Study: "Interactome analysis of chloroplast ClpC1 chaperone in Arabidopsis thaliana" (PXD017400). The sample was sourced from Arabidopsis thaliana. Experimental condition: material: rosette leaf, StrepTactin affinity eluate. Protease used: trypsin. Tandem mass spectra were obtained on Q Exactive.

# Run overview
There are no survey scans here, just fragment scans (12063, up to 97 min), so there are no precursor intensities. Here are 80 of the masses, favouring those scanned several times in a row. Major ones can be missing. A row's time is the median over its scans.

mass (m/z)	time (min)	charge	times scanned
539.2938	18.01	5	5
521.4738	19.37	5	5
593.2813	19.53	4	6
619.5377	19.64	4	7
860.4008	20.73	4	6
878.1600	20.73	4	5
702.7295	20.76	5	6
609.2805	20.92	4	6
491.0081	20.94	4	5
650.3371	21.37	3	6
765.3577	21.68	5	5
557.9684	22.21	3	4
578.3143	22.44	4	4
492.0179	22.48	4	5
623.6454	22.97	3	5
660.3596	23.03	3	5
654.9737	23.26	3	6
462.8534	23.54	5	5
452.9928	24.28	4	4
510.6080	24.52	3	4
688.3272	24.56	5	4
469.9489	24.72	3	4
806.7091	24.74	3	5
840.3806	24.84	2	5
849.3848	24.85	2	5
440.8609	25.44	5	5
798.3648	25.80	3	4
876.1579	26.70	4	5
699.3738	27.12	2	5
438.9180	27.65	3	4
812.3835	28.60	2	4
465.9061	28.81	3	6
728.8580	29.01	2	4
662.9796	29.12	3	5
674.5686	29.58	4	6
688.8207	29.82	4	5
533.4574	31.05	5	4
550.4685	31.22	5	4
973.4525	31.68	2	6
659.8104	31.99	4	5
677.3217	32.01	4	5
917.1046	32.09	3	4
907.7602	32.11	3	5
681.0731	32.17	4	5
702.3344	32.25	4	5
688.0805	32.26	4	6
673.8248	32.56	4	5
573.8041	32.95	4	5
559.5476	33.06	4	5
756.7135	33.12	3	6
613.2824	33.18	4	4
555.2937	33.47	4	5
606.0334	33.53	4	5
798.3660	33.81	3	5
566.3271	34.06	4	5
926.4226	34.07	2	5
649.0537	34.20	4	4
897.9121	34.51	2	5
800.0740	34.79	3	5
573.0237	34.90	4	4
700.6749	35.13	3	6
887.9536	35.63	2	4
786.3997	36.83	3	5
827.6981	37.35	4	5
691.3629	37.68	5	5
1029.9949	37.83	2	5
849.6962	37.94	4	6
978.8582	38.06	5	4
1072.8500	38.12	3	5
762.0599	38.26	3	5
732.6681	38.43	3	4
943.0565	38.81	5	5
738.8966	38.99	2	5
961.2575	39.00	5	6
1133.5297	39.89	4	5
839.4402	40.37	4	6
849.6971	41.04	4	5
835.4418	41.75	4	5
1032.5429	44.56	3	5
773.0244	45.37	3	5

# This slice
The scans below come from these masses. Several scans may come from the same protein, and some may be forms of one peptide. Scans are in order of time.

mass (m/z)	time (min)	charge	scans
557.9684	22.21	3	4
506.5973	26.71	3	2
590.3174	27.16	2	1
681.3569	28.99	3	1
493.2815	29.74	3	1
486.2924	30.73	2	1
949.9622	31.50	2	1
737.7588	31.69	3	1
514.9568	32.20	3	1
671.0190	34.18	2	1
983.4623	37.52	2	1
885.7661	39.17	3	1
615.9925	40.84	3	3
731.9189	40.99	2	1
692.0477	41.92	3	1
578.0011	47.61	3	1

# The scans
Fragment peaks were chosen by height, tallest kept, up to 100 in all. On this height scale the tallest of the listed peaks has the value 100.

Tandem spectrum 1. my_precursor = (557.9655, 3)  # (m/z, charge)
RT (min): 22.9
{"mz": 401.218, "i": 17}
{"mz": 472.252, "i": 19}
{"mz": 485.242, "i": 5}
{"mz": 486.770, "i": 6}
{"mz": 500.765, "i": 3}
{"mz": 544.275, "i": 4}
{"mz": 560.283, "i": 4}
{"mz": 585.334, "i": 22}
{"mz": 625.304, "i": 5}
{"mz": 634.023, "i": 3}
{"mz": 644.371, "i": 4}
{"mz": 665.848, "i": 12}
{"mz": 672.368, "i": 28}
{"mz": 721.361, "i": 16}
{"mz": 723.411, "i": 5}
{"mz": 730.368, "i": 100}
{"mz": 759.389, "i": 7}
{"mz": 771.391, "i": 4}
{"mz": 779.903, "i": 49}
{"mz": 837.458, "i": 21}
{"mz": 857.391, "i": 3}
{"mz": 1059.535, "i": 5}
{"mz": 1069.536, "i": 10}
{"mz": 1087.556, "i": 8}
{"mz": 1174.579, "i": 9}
Suggested sequence: LVERPQNYSLAPER
Certainty: confident
Source protein: Coatomer subunit beta-2 (At4g31490, Q9SV20) (or a close relative)
Fragment annotation: y12 2+ = 730.368 | y13 2+ = 779.903 | y6 = 672.368 | y5 = 585.334 | b7 = 837.458 | y4 = 472.252 | y3 = 401.218 | y12-H2O 2+ = 721.361 | y11 2+ = 665.848 | b9-H2O = 1069.536 | y10 = 1174.579 | b9 = 1087.556 | b6 = 723.411 | b9 2+ = 544.275 | y13-NH3 2+ = 771.391 | b8 2+ = 500.765

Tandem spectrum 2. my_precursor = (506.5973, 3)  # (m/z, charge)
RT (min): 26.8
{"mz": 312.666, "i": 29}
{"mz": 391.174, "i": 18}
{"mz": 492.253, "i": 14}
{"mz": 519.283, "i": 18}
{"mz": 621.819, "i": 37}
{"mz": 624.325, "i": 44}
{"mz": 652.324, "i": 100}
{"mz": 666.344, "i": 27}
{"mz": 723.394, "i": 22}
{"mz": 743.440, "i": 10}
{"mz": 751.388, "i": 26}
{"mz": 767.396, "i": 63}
Suggested sequence: SRGFGFVTFKDEK
Certainty: probable
Source protein: Glycine-rich RNA-binding protein 8 (RBG8, Q03251) (or a close relative)
Fragment annotation: b6 = 652.324 | y6 = 767.396 | a6 = 624.325 | b11 2+ = 621.819 | y5 = 666.344 | b7 = 751.388 | a7 = 723.394 | y4 = 519.283

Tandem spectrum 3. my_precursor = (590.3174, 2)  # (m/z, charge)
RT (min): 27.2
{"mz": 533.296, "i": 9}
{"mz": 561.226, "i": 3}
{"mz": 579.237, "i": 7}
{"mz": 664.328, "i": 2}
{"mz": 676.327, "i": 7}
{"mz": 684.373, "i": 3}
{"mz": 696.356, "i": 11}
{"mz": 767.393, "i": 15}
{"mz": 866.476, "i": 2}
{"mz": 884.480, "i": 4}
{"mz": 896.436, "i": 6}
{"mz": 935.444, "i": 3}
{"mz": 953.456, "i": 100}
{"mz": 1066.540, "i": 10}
Suggested sequence: LIGEAYSAIDK
Certainty: confident
Source protein: Small ribosomal subunit protein bS20c (AT9943_LOCUS11094, A0A7G2ELT2)
Fragment annotation: y9 = 953.456 | y7 = 767.393 | y6 = 696.356 | y10 = 1066.540 | y5 = 533.296 | y8 = 896.436 | y9-H2O = 935.444

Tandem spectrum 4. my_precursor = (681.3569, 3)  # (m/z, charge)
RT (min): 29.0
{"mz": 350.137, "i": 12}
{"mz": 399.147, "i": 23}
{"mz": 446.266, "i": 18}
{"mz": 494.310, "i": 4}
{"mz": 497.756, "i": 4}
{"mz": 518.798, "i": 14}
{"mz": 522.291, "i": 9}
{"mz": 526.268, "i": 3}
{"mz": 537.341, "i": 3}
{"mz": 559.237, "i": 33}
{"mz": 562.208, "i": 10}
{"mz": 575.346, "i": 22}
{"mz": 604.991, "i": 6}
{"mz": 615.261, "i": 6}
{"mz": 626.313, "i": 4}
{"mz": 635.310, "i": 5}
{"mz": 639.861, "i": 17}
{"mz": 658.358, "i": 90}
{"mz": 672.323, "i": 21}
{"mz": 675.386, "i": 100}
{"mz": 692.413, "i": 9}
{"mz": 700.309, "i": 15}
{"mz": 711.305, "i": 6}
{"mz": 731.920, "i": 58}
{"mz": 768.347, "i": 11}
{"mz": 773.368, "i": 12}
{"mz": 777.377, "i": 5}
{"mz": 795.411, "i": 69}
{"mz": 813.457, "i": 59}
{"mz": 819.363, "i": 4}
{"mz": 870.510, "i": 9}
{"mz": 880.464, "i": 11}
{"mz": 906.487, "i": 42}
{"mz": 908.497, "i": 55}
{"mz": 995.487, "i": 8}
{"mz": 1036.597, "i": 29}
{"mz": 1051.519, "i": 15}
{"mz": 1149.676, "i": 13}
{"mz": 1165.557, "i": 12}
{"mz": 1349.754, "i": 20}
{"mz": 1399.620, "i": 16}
Suggested sequence: ETGEYIAELKLHPDVTAR
Certainty: confident
Source protein: Large ribosomal subunit protein bL9c (RPL9, P25864)
Fragment annotation: y12 2+ = 675.386 | y6 = 658.358 | y7 = 795.411 | y14 2+ = 813.457 | y13 2+ = 731.920 | y8 = 908.497 | y16 2+ = 906.487 | y9 = 1036.597 | b4-H2O = 399.147 | y10 2+ = 575.346 | y12 = 1349.754 | y4 = 446.266 | y11 2+ = 639.861 | y9 2+ = 518.798 | y10 = 1149.676 | int. GEY = 350.137 | b5-H2O = 562.208

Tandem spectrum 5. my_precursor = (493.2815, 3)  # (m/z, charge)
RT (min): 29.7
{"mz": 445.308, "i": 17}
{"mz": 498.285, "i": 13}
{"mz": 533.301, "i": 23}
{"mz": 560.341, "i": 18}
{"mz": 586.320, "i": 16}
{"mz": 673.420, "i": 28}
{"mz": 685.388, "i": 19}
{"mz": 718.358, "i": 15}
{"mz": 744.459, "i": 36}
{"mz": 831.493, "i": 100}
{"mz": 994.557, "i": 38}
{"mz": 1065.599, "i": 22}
Against scan 3, the neutral mass is about 298.20 Da heavier. Shifted by that mass: scan 3's y5 to 831.493 (y8 here), y6 to 994.557 (y9 here), y7 to 1065.599 (y10 here).
Suggested sequence: LIGEAYSAIDKAVK
Certainty: confident
Source protein: Small ribosomal subunit protein bS20c (AT9943_LOCUS11094, A0A7G2ELT2)
Fragment annotation: y8 = 831.493 | y9 = 994.557 | y7 = 744.459 | y6 = 673.420 | y10 2+ = 533.301 | y10 = 1065.599 | y5 = 560.341 | y4 = 445.308

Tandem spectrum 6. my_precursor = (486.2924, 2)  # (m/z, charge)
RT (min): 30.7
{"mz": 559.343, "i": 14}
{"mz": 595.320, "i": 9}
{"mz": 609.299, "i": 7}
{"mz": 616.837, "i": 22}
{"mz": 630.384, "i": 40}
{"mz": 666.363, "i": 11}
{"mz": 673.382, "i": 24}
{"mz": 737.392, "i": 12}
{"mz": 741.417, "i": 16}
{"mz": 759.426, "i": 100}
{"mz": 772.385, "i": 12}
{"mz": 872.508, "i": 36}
Suggested sequence: VLEALEGLK
Certainty: probable
Source protein: Small ribosomal subunit protein bS20c (AT9943_LOCUS11094, A0A7G2ELT2)
Fragment annotation: y7 = 759.426 | y6 = 630.384 | y8 = 872.508 | y7-H2O = 741.417 | y5 = 559.343

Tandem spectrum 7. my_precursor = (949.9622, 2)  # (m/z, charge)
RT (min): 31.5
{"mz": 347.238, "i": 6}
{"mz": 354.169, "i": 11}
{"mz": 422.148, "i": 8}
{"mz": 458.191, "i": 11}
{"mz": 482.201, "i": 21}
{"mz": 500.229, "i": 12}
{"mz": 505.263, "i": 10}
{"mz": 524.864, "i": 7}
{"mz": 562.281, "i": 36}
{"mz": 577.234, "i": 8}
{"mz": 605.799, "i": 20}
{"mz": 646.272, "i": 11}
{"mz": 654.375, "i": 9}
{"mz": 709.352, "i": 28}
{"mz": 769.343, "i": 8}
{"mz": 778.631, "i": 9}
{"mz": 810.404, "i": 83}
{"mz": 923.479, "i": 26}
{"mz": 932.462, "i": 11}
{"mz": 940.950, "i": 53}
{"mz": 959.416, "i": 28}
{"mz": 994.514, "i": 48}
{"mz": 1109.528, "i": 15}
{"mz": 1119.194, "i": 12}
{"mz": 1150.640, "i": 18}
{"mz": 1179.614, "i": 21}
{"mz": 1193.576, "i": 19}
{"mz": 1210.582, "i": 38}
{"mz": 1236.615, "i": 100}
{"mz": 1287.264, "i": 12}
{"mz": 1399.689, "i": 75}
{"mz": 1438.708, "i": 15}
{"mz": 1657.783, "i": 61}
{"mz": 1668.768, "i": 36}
Suggested sequence: QIEEYGGQAITFGGDVSK
Certainty: confident
Source protein: 3-oxoacyl-[acyl-carrier-protein] reductase, chloroplastic (At1g24360, P33207)
Fragment annotation: y13 = 1236.615 | y8 = 810.404 | y14 = 1399.689 | y16 = 1657.783 | precursor-H2O 2+ = 940.950 | y10 = 994.514 | y6 = 562.281 | b9-NH3 = 959.416 | y7 = 709.352 | y9 = 923.479 | y12 = 1179.614 | b4 = 500.229 | b5-NH3 = 646.272 | b3-NH3 = 354.169 | y5 = 505.263

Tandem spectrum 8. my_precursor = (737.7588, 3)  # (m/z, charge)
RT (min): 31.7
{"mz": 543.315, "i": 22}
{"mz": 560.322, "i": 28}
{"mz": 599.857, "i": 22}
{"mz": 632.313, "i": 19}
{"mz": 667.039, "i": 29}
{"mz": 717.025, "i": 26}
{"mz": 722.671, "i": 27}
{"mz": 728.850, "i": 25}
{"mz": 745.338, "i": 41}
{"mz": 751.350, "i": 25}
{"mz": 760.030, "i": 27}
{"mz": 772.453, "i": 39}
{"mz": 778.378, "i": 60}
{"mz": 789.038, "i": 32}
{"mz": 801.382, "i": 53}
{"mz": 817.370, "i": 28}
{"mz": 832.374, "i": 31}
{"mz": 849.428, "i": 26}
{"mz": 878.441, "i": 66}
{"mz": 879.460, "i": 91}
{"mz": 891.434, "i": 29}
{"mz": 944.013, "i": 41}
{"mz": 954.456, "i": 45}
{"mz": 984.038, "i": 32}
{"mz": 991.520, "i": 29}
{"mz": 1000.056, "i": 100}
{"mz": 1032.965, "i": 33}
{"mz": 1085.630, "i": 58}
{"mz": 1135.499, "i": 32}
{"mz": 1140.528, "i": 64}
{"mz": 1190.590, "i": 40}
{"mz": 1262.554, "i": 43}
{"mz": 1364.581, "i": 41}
Suggested sequence: VILKEDVTDLGKQGQLLDVK
Certainty: probable
Source protein: Large ribosomal subunit protein bL9c (RPL9, P25864)
Fragment annotation: y18 2+ = 1000.056 | y16 2+ = 879.460 | y10 = 1085.630 | y7 = 772.453 | y18 3+ = 667.039 | y11 2+ = 599.857 | y10 2+ = 543.315

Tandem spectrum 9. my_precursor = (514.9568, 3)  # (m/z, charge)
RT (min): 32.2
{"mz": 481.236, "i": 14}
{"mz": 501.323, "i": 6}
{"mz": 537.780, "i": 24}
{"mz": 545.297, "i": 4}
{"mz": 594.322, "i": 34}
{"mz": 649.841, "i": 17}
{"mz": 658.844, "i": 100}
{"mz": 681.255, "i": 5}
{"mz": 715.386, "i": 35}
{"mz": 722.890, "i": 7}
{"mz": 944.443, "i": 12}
Suggested sequence: LLELISEEDRGLR
Certainty: confident
Source protein: Probable plastid-lipid-associated protein 11, chloroplastic (PAP11, O81304)
Fragment annotation: y11 2+ = 658.844 | y12 2+ = 715.386 | y10 2+ = 594.322 | y9 2+ = 537.780 | y11-H2O 2+ = 649.841 | y8 2+ = 481.236 | y8-NH3 = 944.443 | y4 = 501.323

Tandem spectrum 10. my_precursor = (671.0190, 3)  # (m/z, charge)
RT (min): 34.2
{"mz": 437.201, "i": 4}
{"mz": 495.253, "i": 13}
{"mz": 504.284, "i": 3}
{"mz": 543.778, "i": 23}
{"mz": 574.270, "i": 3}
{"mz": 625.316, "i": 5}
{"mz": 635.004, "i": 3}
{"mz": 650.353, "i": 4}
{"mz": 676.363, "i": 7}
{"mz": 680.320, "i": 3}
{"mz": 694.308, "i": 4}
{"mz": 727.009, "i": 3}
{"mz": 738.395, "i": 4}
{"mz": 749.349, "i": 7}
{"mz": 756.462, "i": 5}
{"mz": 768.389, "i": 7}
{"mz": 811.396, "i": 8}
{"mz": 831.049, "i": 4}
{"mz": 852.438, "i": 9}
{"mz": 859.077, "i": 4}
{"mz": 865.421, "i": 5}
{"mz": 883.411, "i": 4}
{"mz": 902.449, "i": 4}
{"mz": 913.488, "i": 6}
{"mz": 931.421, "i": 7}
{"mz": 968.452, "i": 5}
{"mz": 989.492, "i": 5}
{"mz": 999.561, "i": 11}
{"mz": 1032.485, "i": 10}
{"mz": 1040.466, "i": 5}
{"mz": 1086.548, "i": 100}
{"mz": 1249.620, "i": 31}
Suggested sequence: ILYSSVVYPHNYGFVPR
Certainty: probable
Source protein: Soluble inorganic pyrophosphatase 5 (PPA5, O82597) (or a close relative)
Fragment annotation: y9 = 1086.548 | y10 = 1249.620 | y9 2+ = 543.778 | y8 2+ = 495.253 | y7 = 852.438 | y8 = 989.492 | y10 2+ = 625.316 | y6 = 738.395 | int. YSSV = 437.201

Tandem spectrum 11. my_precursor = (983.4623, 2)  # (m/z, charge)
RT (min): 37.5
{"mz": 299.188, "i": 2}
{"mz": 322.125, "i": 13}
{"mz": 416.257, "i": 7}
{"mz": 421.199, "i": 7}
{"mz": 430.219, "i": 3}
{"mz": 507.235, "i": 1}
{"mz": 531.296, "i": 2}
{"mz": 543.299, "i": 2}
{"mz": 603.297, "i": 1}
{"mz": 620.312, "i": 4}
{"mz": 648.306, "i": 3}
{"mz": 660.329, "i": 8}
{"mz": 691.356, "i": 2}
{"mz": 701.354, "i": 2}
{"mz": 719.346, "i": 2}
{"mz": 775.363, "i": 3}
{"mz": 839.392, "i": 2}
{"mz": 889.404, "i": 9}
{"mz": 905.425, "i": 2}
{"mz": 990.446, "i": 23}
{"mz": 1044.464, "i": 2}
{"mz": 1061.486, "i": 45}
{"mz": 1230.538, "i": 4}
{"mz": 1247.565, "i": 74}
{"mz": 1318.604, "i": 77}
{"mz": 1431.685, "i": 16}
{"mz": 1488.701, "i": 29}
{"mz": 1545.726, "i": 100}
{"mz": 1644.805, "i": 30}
Suggested sequence: C[Propionamide]FVGGLAWATNDEDLQR
Certainty: likely
Source protein: Glycine-rich RNA-binding protein 8 (RBG8, Q03251), if the peptide is right
Fragment annotation: y14 = 1545.726 | y11 = 1318.604 | y10 = 1247.565 | y9 = 1061.486 | y15 = 1644.805 | y13 = 1488.701 | y8 = 990.446 | y12 = 1431.685 | b2 = 322.125 | y7 = 889.404 | y5 = 660.329 | y3 = 416.257 | y10-NH3 = 1230.538 | y6 = 775.363 | b6 = 648.306 | y4 = 531.296 | b8 = 905.425 | b7-H2O = 701.354 | y9-NH3 = 1044.464 | a7 = 691.356 | b7 = 719.346

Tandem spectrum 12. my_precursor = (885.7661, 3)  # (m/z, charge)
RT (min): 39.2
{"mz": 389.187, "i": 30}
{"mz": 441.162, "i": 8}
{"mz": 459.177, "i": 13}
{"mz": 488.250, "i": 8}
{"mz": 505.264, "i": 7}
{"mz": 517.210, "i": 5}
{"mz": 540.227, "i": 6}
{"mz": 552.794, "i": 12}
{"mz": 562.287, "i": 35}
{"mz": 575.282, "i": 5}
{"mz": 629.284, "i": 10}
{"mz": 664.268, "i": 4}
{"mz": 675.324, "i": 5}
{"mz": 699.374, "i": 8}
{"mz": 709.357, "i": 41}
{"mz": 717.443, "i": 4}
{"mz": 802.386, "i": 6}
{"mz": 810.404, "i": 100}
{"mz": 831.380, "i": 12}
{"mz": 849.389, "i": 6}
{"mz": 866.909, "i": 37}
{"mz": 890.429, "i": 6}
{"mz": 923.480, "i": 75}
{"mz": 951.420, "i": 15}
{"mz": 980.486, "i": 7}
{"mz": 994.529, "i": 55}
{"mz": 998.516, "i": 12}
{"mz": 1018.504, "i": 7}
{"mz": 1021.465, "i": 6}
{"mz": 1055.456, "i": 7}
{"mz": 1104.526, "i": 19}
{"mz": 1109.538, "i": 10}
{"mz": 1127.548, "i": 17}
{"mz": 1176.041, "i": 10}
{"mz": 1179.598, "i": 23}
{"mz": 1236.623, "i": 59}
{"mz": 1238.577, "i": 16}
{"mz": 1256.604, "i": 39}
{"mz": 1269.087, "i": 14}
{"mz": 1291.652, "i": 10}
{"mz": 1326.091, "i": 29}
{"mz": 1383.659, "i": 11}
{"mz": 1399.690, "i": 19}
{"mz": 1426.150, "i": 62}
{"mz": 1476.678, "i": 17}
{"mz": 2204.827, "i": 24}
Relative to scan 7, this peptide measures about 756.37 Da heavier. Recurring here: scan 7's y6, y7, y8, y9, y10, y12, y13 and y14. Shifted by that mass: scan 7's b4 to 1256.604 (b11 here).
Suggested sequence: EAEEVAKQIEEYGGQAITFGGDVSK
Certainty: confident
Source protein: 3-oxoacyl-[acyl-carrier-protein] reductase, chloroplastic (At1g24360, P33207)
Fragment annotation: y8 = 810.404 | y9 = 923.480 | y13 = 1236.623 | y10 = 994.529 | y7 = 709.357 | b11 = 1256.604 | b16 2+ = 866.909 | y6 = 562.287 | y12 = 1179.598 | b21 2+ = 1104.526 | y14 = 1399.690 | b10 = 1127.548 | b13 = 1476.678 | b11-H2O = 1238.577 | b4 = 459.177 | b15 2+ = 831.380 | b9 = 998.516 | y11-H2O 2+ = 552.794 | b10-H2O = 1109.538 | b6 = 629.284 | b4-H2O = 441.162 | b9-H2O = 980.486 | y5 = 505.264 | b5-H2O = 540.227

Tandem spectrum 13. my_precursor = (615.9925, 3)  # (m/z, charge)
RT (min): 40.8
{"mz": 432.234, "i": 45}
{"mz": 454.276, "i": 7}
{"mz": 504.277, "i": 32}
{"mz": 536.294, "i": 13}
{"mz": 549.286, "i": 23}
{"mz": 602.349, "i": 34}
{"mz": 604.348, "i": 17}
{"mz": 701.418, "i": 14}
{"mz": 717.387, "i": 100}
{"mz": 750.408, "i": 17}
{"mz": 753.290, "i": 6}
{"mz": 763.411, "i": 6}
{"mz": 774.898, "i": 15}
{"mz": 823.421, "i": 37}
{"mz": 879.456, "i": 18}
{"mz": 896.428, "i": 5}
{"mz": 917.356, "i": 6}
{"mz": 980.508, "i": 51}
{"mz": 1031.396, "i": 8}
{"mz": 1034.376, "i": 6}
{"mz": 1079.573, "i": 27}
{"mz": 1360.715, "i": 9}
Suggested sequence: SLPDPEKVTEFVSELR
Certainty: confident
Source protein: Glutathione S-transferase U19 (GSTU19, Q9ZRW8)
Fragment annotation: y12 2+ = 717.387 | y8 = 980.508 | y14 2+ = 823.421 | y4 = 504.277 | y9 = 1079.573 | y14 3+ = 549.286 | y7 = 879.456 | y10 2+ = 604.348 | y6 = 750.408 | y13 2+ = 774.898

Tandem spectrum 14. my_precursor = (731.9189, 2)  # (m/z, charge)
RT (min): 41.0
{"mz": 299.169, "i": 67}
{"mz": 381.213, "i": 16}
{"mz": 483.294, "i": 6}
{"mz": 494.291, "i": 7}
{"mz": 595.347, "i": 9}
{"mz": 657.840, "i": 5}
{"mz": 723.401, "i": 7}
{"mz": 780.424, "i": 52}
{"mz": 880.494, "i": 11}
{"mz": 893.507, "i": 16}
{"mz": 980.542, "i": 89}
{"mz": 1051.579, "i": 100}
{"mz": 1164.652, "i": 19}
Suggested sequence: NAILAIM[Oxidation]SIYKLP
Certainty: likely
Source protein: Coatomer subunit beta-2 (At4g31490, Q9SV20) (or a close relative), if the peptide is right
Fragment annotation: y9 = 1051.579 | y8 = 980.542 | b3 = 299.169 | y10 = 1164.652 | precursor-NH3 2+ = 723.401 | b5 = 483.294

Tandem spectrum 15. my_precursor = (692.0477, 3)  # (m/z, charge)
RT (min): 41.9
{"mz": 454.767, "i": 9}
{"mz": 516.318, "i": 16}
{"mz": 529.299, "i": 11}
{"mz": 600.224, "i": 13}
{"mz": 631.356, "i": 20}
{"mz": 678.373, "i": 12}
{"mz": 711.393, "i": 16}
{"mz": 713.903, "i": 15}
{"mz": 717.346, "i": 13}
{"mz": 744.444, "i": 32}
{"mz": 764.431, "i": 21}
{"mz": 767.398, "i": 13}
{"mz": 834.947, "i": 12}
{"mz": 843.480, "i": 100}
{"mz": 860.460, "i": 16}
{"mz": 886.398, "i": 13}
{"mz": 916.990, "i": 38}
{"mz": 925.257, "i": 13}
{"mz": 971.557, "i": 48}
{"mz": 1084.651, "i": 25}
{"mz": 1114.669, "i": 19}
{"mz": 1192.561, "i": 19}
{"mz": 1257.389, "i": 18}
Suggested sequence: AGLFGTTAGDVLQVIDVNKR
Certainty: probable
Source protein: Probable plastid-lipid-associated protein 11, chloroplastic (PAP11, O81304)
Fragment annotation: y8 = 971.557 | y17 2+ = 916.990 | y6 = 744.444 | y9 = 1084.651 | y14 2+ = 764.431 | y5 = 631.356 | y4 = 516.318 | y13 2+ = 713.903 | y16-NH3 2+ = 834.947 | y12 2+ = 678.373

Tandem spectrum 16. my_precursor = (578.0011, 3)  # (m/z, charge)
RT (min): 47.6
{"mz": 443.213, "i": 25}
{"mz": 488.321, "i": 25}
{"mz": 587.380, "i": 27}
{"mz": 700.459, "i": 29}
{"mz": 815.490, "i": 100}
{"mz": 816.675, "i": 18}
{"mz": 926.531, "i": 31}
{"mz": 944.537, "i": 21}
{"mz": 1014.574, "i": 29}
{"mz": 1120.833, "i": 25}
Suggested sequence: LIFGSVTAQDLVDIIK
Certainty: probable
Source protein: Large ribosomal subunit protein bL9c (RPL9, P25864)
Fragment annotation: y7 = 815.490 | y8-NH3 = 926.531 | y6 = 700.459 | y9 = 1014.574 | y5 = 587.380 | int. DLVD = 443.213

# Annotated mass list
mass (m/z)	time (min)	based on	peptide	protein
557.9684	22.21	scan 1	LVERPQNYSLAPER	At4g31490 (or a close relative)
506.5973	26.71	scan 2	SRGFGFVTFKDEK	RBG8 (or a close relative)
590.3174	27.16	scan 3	LIGEAYSAIDK	Small ribosomal subunit protein bS20c (A0A7G2ELT2)
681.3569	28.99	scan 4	ETGEYIAELKLHPDVTAR	RPL9
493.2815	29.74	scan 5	LIGEAYSAIDKAVK	Small ribosomal subunit protein bS20c (A0A7G2ELT2)
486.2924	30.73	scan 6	VLEALEGLK	Small ribosomal subunit protein bS20c (A0A7G2ELT2)
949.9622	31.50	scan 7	QIEEYGGQAITFGGDVSK	At1g24360
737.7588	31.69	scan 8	VILKEDVTDLGKQGQLLDVK	RPL9
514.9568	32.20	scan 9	LLELISEEDRGLR	PAP11
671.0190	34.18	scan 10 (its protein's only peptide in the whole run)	ILYSSVVYPHNYGFVPR	PPA5 (or a close relative) (rests on one peptide)
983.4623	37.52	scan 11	C[Propionamide]FVGGLAWATNDEDLQR (uncertain)	RBG8, if the peptide is right
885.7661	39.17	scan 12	EAEEVAKQIEEYGGQAITFGGDVSK	At1g24360
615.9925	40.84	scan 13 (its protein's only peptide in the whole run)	SLPDPEKVTEFVSELR	GSTU19 (rests on one peptide)
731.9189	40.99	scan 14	NAILAIM[Oxidation]SIYKLP (uncertain)	At4g31490 (or a close relative), if the peptide is right
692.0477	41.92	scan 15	AGLFGTTAGDVLQVIDVNKR	PAP11
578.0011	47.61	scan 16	LIFGSVTAQDLVDIIK	RPL9

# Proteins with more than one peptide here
- Scans 3, 5 and 6: 3 peptides of Small ribosomal subunit protein bS20c (AT9943_LOCUS11094, A0A7G2ELT2). These scans cover residues 953-961 and 977-990 of its 1037 residues.
- Scans 4, 8 and 16: 3 peptides of Large ribosomal subunit protein bL9c (RPL9, P25864). These scans cover residues 52-71, 138-153 and 172-189 of its 197 residues.
- Scans 7 and 12: 2 peptides of 3-oxoacyl-[acyl-carrier-protein] reductase, chloroplastic (At1g24360, P33207). These scans cover residues 113-137 of its 319 residues.
- Scans 9 and 15: 2 peptides of Probable plastid-lipid-associated protein 11, chloroplastic (PAP11, O81304). These scans cover residues 40-52 and 105-124 of its 212 residues.